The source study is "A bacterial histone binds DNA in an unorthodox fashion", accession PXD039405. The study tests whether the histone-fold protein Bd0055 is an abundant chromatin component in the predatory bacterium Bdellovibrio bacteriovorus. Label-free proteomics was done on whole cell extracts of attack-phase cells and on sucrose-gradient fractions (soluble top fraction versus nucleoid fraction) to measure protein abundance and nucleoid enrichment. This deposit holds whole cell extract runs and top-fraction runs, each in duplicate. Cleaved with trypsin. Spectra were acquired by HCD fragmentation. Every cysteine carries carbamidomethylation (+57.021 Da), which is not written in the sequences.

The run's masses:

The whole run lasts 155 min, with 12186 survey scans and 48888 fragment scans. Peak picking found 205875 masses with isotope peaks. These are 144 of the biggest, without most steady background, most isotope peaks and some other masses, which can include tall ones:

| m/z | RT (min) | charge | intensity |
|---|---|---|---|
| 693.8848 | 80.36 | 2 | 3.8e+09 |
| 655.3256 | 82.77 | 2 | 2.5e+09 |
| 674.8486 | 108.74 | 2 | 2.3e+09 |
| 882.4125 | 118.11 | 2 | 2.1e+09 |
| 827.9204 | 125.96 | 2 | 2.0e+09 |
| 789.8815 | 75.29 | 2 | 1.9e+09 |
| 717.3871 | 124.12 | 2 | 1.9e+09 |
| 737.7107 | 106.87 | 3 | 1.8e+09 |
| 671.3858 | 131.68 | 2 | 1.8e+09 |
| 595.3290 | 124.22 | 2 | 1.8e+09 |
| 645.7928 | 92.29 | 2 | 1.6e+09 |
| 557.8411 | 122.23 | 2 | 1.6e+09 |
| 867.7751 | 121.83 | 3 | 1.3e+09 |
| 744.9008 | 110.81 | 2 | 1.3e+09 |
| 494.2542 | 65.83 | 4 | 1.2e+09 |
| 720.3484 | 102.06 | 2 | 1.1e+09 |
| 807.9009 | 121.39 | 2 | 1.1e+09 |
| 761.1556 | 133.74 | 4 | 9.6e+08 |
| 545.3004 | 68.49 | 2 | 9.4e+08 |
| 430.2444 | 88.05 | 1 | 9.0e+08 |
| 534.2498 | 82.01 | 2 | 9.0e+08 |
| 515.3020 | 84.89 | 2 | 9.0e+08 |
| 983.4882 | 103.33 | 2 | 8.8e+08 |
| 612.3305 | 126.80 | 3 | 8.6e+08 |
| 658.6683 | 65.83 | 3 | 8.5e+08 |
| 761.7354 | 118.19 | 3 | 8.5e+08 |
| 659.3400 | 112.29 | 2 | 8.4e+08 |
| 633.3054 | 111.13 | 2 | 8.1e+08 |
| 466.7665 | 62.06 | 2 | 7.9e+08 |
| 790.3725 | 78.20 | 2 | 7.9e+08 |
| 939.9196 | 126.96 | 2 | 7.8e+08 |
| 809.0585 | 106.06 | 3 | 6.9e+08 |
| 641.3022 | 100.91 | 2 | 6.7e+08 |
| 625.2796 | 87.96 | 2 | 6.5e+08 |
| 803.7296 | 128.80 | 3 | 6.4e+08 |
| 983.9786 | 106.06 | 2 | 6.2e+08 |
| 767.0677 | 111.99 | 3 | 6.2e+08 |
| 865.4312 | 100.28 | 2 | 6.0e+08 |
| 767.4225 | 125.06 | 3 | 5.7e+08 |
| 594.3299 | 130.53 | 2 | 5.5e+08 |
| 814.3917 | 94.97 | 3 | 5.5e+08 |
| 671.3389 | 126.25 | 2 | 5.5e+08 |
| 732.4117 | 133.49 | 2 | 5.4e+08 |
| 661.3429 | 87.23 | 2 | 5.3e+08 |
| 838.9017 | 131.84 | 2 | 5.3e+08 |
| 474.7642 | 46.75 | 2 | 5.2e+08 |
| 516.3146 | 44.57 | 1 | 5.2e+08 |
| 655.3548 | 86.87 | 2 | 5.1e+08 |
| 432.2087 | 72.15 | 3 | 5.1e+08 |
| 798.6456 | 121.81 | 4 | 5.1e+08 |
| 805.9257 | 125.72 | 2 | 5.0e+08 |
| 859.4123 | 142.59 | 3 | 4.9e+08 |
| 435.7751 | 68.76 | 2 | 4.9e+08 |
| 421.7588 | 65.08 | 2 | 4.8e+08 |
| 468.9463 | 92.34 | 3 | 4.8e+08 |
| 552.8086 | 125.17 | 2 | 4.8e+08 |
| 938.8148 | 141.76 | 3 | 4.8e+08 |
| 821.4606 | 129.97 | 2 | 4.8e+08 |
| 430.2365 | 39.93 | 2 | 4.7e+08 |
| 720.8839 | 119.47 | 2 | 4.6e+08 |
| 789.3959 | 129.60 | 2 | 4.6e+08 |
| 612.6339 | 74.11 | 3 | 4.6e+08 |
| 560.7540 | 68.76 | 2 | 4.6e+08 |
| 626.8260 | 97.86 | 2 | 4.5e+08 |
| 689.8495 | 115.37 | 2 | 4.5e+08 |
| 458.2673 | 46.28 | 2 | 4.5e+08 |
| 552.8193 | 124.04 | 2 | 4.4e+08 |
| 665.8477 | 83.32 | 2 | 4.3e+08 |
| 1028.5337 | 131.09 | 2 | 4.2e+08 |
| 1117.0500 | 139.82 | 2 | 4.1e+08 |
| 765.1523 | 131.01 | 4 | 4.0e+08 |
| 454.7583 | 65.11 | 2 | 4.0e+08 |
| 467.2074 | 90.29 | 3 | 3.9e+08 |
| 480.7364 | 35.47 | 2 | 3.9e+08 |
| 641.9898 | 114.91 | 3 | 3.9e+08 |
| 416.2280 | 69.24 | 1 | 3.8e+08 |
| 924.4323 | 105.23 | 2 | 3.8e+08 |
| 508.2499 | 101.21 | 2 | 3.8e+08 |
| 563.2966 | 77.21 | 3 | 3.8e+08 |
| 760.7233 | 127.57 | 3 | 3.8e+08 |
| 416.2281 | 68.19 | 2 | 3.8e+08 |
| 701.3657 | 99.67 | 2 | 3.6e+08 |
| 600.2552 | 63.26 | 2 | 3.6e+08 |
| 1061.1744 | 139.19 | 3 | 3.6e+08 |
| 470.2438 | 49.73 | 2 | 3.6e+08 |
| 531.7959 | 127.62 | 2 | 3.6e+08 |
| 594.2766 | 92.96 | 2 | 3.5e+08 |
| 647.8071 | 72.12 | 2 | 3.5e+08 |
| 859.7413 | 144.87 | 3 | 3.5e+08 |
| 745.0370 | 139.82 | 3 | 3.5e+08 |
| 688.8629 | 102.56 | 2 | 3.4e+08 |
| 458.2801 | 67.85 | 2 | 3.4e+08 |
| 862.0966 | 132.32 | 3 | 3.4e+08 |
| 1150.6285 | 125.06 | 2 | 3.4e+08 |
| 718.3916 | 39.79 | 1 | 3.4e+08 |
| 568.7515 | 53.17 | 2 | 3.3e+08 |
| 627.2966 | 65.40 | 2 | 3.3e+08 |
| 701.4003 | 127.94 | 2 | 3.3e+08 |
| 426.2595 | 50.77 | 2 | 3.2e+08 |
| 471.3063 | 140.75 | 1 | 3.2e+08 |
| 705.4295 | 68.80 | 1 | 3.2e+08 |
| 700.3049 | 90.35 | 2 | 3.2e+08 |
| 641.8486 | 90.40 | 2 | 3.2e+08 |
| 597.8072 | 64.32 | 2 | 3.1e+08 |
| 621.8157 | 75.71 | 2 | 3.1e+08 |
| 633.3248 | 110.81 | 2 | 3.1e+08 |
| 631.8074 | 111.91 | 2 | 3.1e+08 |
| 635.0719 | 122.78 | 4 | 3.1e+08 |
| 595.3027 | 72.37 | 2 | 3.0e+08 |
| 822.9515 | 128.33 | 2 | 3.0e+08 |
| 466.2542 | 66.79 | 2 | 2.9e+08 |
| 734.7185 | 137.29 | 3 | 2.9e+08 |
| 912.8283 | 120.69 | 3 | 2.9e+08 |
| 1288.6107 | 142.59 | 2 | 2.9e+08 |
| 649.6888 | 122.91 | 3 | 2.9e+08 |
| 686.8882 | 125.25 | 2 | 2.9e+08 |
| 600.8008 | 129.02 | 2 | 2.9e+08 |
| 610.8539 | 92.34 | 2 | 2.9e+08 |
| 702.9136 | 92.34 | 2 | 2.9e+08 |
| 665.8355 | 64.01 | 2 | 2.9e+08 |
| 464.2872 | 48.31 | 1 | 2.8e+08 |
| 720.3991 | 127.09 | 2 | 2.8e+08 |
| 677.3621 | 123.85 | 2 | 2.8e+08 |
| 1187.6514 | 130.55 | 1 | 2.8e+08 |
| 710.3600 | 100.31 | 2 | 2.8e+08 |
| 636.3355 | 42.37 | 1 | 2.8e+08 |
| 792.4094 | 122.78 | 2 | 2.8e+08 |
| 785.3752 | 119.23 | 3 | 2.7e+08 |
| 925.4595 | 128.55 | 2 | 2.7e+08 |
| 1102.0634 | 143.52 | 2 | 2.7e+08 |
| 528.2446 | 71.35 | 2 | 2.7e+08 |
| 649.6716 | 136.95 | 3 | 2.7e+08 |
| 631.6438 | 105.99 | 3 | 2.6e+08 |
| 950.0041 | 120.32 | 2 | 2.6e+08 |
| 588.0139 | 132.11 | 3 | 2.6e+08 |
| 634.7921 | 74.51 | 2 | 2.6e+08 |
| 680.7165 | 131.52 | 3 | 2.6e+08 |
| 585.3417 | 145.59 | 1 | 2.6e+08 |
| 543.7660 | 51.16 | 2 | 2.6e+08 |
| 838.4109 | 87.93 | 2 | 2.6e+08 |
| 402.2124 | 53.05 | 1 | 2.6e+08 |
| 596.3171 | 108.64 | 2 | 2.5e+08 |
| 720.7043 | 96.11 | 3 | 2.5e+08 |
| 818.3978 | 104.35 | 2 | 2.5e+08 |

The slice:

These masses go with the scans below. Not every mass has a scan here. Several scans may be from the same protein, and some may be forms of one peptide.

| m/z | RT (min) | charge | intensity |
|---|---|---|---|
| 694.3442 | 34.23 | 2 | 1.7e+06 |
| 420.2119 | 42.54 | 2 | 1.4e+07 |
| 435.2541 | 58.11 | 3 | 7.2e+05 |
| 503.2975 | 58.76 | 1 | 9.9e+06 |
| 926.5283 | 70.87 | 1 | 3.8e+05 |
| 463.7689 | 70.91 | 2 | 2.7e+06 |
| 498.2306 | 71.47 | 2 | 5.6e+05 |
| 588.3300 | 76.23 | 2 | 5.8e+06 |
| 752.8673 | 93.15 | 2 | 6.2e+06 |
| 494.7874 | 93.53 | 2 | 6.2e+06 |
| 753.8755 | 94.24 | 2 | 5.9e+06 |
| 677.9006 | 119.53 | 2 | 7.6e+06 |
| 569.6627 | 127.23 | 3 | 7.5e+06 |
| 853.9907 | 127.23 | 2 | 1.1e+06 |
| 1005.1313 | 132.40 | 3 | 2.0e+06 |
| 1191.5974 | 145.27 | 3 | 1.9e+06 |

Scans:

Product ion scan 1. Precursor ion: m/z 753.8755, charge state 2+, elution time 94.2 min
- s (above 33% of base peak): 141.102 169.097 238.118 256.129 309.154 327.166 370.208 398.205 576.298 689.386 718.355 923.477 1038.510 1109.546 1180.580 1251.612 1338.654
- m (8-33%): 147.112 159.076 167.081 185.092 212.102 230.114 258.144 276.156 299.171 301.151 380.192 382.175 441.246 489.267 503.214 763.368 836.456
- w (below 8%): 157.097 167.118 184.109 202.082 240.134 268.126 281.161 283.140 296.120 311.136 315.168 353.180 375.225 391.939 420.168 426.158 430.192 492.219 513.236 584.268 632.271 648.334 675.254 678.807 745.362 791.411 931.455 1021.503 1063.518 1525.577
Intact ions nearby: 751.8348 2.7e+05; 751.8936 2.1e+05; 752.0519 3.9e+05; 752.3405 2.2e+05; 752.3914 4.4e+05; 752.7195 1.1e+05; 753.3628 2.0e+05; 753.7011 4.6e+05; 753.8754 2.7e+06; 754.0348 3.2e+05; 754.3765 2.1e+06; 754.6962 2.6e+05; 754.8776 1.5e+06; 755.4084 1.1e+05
Assignments: 147.112 = y1 +K, 276.156 = y2 +E, 375.225 = y3 +V, 489.267 = y4 +N, 576.298 = y5 +S, 689.386 = y6 +I, 836.456 = y7 +F, 923.477 = y8 +S, 1038.510 = y9 +D, 1109.546 = y10 +A, 1180.580 = y11 +A, 1251.612 = y12 +A, 1338.654 = y13 +S, 718.355 = y14++ +P, 169.097 = b2 +AP, 256.129 = b3 +S, 327.166 = b4 +A, 398.205 = b5 +A, 584.268 = b7 +AD, 931.455 = b10 +SFI, 258.144 = y2-H2O, 238.118 = b3-H2O, 309.154 = b4-H2O, 380.192 = b5-H2O, 141.102 = a2, 299.171 = a4, 370.208 = a5, 745.362 = parent-NH3++, 157.097 = PS-CO internal, 159.076 = SA internal, 167.081 = PS-H2O internal, 185.092 = PS internal, 202.082 = SN internal, 212.102 = SAA-H2O internal, 230.114 = SAA internal, 283.140 = SNV-H2O internal, 301.151 = SNV internal, 315.168 = ISN internal, 430.192 = SNVE internal
First choice: APSAAADSFISNVEK
Estimated confidence: 0.99
Source protein: Putative phosphate regulon protein (Bd2761, Q6MJL4)

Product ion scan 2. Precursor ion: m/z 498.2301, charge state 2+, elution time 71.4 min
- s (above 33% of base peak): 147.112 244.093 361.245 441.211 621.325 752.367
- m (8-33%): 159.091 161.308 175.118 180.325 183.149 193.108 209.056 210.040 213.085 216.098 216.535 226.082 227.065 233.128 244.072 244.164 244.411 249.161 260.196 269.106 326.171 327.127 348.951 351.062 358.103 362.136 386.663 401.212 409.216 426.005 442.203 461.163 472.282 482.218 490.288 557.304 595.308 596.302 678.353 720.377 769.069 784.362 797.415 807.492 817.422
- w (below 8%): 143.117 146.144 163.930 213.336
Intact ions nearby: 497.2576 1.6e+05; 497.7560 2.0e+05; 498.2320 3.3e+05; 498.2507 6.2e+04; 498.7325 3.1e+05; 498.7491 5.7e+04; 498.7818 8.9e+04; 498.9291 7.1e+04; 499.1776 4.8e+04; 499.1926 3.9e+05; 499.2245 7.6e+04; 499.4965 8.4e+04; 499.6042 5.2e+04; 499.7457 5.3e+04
Assignments: 147.112 = y1 +K, 260.196 = y2 +L, 361.245 = y3 +T, 490.288 = y4 +E, 621.325 = y5 +M, 752.367 = y6 +M, 244.093 = b2 +DQ, 472.282 = y4-H2O, 226.082 = b2-H2O, 227.065 = b2-NH3, 358.103 = b3-NH3, 216.098 = a2, 362.136 = MET internal
First choice: DQMMETLK
Estimated confidence: 0.99
Source protein: Putative phosphate regulon protein (Bd2761, Q6MJL4)

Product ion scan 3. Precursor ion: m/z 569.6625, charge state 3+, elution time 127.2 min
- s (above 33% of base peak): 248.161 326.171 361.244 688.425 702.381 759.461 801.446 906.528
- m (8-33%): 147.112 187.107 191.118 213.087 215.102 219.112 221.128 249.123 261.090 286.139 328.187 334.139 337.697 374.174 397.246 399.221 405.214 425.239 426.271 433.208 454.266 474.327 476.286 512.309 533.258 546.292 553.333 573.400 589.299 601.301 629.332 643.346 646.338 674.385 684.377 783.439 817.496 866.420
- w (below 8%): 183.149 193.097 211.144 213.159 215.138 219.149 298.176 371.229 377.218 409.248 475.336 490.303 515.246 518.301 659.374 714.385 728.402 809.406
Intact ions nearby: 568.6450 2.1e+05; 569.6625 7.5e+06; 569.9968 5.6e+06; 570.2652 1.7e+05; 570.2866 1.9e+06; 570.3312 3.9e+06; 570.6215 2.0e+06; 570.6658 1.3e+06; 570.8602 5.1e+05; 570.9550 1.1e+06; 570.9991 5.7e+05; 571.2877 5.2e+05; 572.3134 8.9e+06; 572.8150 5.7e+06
Assignments: 147.112 = y1 +K, 248.161 = y2 +T, 361.244 = y3 +L, 474.327 = y4 +L, 573.400 = y5 +V, 688.425 = y6 +D, 759.461 = y7 +A, 906.528 = y8 +F, 249.123 = b2 +TF, 377.218 = b3 +K, 589.299 = b5 +PD, 702.381 = b6 +I, 801.446 = b7 +V, 371.229 = y7-H2O++, 684.377 = b6-H2O, 783.439 = b7-H2O, 221.128 = a2, 674.385 = a6, 187.107 = DV-CO internal, 191.118 = FA-CO internal, 213.087 = PD internal, 213.159 = IV internal, 215.102 = DV internal, 215.138 = LT internal, 219.112 = FA internal, 286.139 = ADV internal, 326.171 = PDI internal, 328.187 = DIV internal, 334.139 = FAD internal, 399.221 = ADVL internal, 425.239 = PDIV internal, 433.208 = VFAD internal, 454.266 = KPDI internal, 643.346 = PDIVFA internal
First choice: TFKPDIVFADVLLTK
Estimated confidence: 0.99
Source protein: Putative phosphate regulon protein (Bd2761, Q6MJL4)
Another precursor seems to contribute: MEIINLEGYIEQEK, 3+, precursor 570.29. Ions: 261.090 = b2, 374.174 = b3, 533.258 = y4, 601.301 = b5, 646.338 = y5, 714.385 = b6, 809.406 = y6, 866.420 = y7

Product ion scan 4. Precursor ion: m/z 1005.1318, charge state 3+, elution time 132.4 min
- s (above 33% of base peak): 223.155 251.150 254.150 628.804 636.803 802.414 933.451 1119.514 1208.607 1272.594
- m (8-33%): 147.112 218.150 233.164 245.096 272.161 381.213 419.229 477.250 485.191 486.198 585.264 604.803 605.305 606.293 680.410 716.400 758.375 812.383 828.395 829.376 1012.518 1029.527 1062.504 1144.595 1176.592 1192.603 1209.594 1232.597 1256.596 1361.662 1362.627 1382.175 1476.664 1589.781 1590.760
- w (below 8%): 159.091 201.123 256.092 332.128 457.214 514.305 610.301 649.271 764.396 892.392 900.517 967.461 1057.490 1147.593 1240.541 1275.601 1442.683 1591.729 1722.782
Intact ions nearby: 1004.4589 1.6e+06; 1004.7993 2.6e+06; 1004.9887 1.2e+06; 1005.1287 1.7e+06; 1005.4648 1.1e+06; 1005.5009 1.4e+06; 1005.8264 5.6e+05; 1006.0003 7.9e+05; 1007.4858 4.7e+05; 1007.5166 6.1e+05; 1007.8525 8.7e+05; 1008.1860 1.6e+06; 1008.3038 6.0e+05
Assignments: none
First choice: unassigned

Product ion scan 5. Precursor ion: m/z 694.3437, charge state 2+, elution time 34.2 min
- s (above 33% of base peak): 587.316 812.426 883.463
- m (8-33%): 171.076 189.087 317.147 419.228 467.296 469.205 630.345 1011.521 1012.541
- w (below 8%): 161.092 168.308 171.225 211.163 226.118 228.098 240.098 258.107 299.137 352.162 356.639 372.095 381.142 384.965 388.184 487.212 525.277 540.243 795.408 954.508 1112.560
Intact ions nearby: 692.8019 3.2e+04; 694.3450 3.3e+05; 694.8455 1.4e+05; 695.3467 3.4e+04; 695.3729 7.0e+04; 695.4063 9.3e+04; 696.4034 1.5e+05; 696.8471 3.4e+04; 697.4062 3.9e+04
Assignments: 419.228 = y4, 587.316 = y6 +PA, 812.426 = y8 +PQ, 883.463 = y9 +A, 954.508 = y10 +A, 1011.521 = y11 +G, 1112.560 = y12 +T, 189.087 = b2 +ST, 795.408 = y8-NH3, 171.076 = b2-H2O, 258.107 = b3-H2O, 487.212 = b6-H2O, 161.092 = a2, 226.118 = PQ internal, 317.147 = STGA internal
First choice: STSTGAAPQPASNAK
Estimated confidence: 0.99
Source protein: Putative phosphate regulon protein (Bd2761, Q6MJL4)

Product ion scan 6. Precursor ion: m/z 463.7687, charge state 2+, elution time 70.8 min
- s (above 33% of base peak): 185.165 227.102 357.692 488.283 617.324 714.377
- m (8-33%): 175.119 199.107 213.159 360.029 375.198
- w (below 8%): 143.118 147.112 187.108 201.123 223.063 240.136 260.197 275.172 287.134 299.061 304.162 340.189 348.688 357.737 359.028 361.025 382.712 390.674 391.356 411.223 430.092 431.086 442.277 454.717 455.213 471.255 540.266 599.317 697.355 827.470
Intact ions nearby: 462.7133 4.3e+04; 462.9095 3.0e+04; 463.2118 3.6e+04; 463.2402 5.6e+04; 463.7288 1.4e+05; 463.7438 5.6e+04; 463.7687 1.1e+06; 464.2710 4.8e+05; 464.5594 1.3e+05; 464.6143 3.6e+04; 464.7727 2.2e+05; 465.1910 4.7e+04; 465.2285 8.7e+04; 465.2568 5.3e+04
Assignments: 175.119 = y1 +R, 304.162 = y2 +E, 375.198 = y3 +A, 488.283 = y4 +I, 617.324 = y5 +E, 714.377 = y6 +P, 357.692 = y6++, 213.159 = b2 +VL, 287.134 = y2-NH3, 471.255 = y4-NH3, 599.317 = y5-H2O, 697.355 = y6-NH3, 348.688 = y6-H2O++, 185.165 = a2, 199.107 = PE-CO internal, 227.102 = PE internal, 340.189 = LPE internal, 411.223 = PEIA internal, 540.266 = PEIAE internal
First choice: VLPEIAER
Estimated confidence: 0.99
Source protein: Putative phosphate regulon protein (Bd2761, Q6MJL4)

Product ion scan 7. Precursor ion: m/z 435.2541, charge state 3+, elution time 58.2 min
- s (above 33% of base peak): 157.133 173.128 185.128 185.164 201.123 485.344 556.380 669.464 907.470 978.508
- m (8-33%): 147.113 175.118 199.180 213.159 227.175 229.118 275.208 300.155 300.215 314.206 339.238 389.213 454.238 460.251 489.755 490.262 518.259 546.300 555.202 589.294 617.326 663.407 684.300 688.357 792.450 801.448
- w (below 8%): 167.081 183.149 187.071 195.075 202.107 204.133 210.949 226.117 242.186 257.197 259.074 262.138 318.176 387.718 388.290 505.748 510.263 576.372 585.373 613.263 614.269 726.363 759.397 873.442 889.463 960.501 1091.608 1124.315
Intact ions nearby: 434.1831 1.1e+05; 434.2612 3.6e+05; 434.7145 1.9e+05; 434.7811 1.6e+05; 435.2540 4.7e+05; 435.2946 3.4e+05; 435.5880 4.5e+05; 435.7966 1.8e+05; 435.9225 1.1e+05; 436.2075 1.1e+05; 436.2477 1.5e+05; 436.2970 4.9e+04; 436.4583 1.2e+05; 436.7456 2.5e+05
Assignments: 147.113 = y1 +K, 275.208 = y2 +K, 388.290 = y3 +I, 576.372 = y5 +ST, 663.407 = y6 +S, 792.450 = y7 +E, 907.470 = y8 +D, 454.238 = y8++, 978.508 = y9 +A, 489.755 = y9++, 546.300 = y10++ +L, 213.159 = b2 +VL, 257.197 = y2-H2O, 387.718 = y7-H2O++, 889.463 = y8-H2O, 960.501 = y9-H2O, 185.164 = a2, 300.155 = LAD internal
First choice: VLLADESSTIKK
Estimated confidence: 0.99
Source protein: Putative phosphate regulon protein (Bd2761, Q6MJL4)
Another precursor seems to contribute: SLLAPLKK, 2+, precursor 435.30. Ions: 201.123 = b2, 314.206 = b3, 485.344 = y4, 556.380 = y5, 669.464 = y6

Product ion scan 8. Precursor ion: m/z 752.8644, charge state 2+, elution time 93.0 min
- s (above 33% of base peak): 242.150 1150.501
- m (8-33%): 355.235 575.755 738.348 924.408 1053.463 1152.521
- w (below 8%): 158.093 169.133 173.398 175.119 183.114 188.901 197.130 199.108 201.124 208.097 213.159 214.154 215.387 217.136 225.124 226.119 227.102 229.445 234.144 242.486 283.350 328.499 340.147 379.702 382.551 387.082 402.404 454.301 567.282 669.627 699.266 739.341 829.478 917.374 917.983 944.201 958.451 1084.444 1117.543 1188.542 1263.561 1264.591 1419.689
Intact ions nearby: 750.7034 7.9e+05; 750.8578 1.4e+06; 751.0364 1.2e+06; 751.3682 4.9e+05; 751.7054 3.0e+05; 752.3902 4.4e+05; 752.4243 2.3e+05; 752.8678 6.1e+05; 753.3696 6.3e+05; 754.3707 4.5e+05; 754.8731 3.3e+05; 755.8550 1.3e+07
Assignments: 234.144 = y2 +SK, 567.282 = y5 +DFA, 738.348 = y7 +GN, 924.408 = y9 +AD, 1053.463 = y10 +E, 1150.501 = y11 +P, 575.755 = y11++, 1263.561 = y12 +I, 242.150 = b2 +IQ, 355.235 = b3 +I, 225.124 = b2-NH3, 214.154 = a2, 199.108 = PE-CO internal, 227.102 = PE internal
First choice: IQIPEADGNDFASK
Estimated confidence: 0.99
Source protein: Putative phosphate regulon protein (Bd2761, Q6MJL4)

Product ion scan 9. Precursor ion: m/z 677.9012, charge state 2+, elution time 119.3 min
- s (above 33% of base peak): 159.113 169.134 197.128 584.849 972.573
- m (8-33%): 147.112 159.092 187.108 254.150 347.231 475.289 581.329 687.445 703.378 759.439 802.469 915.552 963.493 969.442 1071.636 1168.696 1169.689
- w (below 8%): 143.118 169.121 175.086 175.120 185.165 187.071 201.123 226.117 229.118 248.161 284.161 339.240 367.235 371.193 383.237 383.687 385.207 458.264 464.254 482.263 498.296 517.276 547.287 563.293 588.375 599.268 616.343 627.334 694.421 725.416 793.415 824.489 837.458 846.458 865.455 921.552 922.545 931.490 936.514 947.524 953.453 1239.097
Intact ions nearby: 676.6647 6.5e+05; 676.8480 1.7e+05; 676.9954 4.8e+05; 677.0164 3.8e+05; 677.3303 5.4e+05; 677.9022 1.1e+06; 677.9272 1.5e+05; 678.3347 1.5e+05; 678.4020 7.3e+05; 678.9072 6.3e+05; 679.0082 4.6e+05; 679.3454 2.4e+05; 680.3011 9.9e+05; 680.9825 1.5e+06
Assignments: 147.112 = y1 +K, 248.161 = y2 +T, 347.231 = y3 +V, 475.289 = y4 +Q, 588.375 = y5 +L, 687.445 = y6 +V, 802.469 = y7 +D, 915.552 = y8 +L, 972.573 = y9 +G, 1071.636 = y10 +V, 1168.696 = y11 +P, 584.849 = y11++, 187.108 = b2 +SV, 284.161 = b3 +P, 458.264 = y4-NH3, 159.113 = a2, 169.134 = VP-CO internal, 197.128 = VP internal, 201.123 = VT internal, 229.118 = LD internal, 254.150 = PVG internal, 367.235 = PVGL internal, 385.207 = VGLD internal, 482.263 = PVGLD internal, 581.329 = PVGLDV internal, 1169.689 = y11 M+1
First choice: SVPVGLDVLQVTK
Estimated confidence: 0.99
Source protein: Putative phosphate regulon protein (Bd2761, Q6MJL4)

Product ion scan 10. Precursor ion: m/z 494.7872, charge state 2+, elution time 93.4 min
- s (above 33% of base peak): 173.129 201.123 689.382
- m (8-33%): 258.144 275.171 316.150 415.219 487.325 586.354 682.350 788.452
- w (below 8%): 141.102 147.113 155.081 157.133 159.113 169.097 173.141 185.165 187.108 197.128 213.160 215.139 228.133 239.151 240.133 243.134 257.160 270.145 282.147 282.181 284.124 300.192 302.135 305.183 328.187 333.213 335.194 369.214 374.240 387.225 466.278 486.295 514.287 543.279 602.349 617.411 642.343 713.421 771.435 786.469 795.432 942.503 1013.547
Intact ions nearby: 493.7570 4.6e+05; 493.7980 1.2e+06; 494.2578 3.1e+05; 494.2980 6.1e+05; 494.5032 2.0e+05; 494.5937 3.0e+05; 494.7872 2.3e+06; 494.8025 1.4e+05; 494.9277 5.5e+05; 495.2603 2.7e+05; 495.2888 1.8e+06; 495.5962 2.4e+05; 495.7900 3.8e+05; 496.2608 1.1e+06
Assignments: 147.113 = y1 +K, 275.171 = y2 +Q, 374.240 = y3 +V, 487.325 = y4 +L, 602.349 = y5 +D, 689.382 = y6 +S, 788.452 = y7 +V, 201.123 = b2 +SL, 300.192 = b3 +V, 387.225 = b4 +S, 257.160 = y2-H2O, 258.144 = y2-NH3, 282.181 = b3-H2O, 369.214 = b4-H2O, 173.129 = a2, 159.113 = VS-CO internal, 169.097 = VS-H2O internal, 185.165 = LV-CO internal, 187.108 = VS internal, 213.160 = LV internal, 228.133 = VQ internal, 284.124 = VSD-H2O internal, 302.135 = VSD internal, 316.150 = SDL internal, 328.187 = DLV internal, 415.219 = LVSD internal
First choice: SLVSDLVQK
Estimated confidence: 0.99
Source protein: Putative phosphate regulon protein (Bd2761, Q6MJL4)

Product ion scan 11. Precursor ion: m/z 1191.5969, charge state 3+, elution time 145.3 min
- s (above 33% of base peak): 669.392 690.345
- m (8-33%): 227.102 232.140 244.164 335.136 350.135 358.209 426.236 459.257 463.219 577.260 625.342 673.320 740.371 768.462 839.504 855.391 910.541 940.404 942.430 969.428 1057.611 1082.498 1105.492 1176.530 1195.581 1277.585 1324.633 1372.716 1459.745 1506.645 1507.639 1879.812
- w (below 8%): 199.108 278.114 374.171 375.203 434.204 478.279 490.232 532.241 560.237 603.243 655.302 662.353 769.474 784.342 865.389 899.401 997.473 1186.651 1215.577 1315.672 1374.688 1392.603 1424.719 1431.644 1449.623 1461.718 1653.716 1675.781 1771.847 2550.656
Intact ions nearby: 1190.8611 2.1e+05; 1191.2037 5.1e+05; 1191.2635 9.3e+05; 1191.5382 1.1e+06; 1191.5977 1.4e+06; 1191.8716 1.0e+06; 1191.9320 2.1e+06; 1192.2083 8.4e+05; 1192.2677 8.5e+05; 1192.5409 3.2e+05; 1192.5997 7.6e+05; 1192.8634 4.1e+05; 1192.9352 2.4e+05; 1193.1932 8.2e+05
Assignments: 244.164 = y2 +PK, 358.209 = y3 +N, 459.257 = y4 +T, 669.392 = y6 +PL, 768.462 = y7 +V, 839.504 = y8 +A, 910.541 = y9 +A, 1057.611 = y10 +F, 1186.651 = y11 +E, 1315.672 = y12 +E, 1372.716 = y13 +G, 1459.745 = y14 +S, 350.135 = b3 +SDF, 463.219 = b4 +L, 577.260 = b5 +N, 690.345 = b6 +I, 1215.577 = b11, 1771.847 = b16, 560.237 = b5-NH3, 673.320 = b6-NH3, 899.401 = b8-NH3, 662.353 = a6, 199.108 = PE-CO internal, 227.102 = PE internal, 375.203 = FLN internal, 426.236 = PLTN internal, 490.232 = DFLN internal
First choice: SDFLNIPEIDAEEANLLEVSGEEFAAVPLTNPK at M+1
Estimated confidence: 0.99
Source protein: Putative phosphate regulon protein (Bd2761, Q6MJL4)

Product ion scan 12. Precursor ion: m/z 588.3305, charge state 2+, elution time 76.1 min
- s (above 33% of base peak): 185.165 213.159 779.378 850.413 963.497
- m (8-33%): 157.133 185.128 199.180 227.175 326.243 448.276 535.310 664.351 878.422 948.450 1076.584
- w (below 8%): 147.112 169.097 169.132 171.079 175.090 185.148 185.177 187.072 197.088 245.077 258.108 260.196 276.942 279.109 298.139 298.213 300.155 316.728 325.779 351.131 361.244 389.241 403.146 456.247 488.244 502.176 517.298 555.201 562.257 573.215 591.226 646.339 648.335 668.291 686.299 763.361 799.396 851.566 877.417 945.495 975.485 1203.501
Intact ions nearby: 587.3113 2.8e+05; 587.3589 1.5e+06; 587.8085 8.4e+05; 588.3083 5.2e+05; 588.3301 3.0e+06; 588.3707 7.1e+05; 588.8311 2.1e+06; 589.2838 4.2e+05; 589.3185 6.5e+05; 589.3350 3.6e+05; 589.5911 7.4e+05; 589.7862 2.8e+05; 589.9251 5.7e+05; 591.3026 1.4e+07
Against scan 7, the neutral mass is about 128.09 Da lighter. Shared peaks include that scan's b2 and y1. Moved by the same mass: that scan's y3 to 260.196 (y2 here), y5 to 448.276 (y4 here), y6 to 535.310 (y5 here), y7 to 664.351 (y6 here), y8 to 779.378 (y7 here).
Assignments: 147.112 = y1 +K, 260.196 = y2 +I, 361.244 = y3 +T, 448.276 = y4 +S, 535.310 = y5 +S, 664.351 = y6 +E, 779.378 = y7 +D, 850.413 = y8 +A, 963.497 = y9 +L, 1076.584 = y10 +L, 213.159 = b2 +VL, 326.243 = b3 +L, 517.298 = y5-H2O, 646.339 = y6-H2O, 945.495 = y9-H2O, 185.165 = a2, 157.133 = LA-CO internal, 185.128 = LA internal, 187.072 = AD internal, 245.077 = DE internal, 300.155 = LAD internal, 403.146 = ADES internal
First choice: VLLADESSTIK
Estimated confidence: 0.99
Source protein: Putative phosphate regulon protein (Bd2761, Q6MJL4)
Another precursor seems to contribute: IIANDMGAEIK, 2+, precursor 587.81. Ions: 227.175 = b2, 298.213 = b3, 389.241 = y3, 648.335 = y6, 763.361 = y7, 948.450 = y9

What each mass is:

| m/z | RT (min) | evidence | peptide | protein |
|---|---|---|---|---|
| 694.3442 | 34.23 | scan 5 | STSTGAAPQPASNAK | Putative phosphate regulon protein (Q6MJL4) |
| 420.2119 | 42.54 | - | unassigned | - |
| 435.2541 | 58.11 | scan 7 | VLLADESSTIKK | Putative phosphate regulon protein (Q6MJL4) |
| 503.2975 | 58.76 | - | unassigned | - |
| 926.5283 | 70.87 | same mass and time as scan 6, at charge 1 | VLPEIAER | Putative phosphate regulon protein (Q6MJL4) |
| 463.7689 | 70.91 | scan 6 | VLPEIAER | Putative phosphate regulon protein (Q6MJL4) |
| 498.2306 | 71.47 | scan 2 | DQMMETLK | Putative phosphate regulon protein (Q6MJL4) |
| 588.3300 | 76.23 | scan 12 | VLLADESSTIK | Putative phosphate regulon protein (Q6MJL4) |
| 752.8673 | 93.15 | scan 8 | IQIPEADGNDFASK | Putative phosphate regulon protein (Q6MJL4) |
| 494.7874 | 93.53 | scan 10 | SLVSDLVQK | Putative phosphate regulon protein (Q6MJL4) |
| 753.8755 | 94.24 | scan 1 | APSAAADSFISNVEK | Putative phosphate regulon protein (Q6MJL4) |
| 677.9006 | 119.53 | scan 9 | SVPVGLDVLQVTK | Putative phosphate regulon protein (Q6MJL4) |
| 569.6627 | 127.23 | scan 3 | TFKPDIVFADVLLTK | Putative phosphate regulon protein (Q6MJL4) |
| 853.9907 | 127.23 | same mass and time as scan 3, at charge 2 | TFKPDIVFADVLLTK | Putative phosphate regulon protein (Q6MJL4) |
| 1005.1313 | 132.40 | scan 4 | unassigned | - |
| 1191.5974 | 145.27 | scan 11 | SDFLNIPEIDAEEANLLEVSGEEFAAVPLTNPK at M+1 | Putative phosphate regulon protein (Q6MJL4) |

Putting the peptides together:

- Scans 1, 2, 3, 5, 6, 7, 8, 9, 10, 11 and 12: 11 peptides of Putative phosphate regulon protein (Bd2761, Q6MJL4). These scans cover residues 7-18, 33-60, 116-124, 165-197, 217-230, 266-280, 284-291, 297-311 and 344-351 of its 368 residues.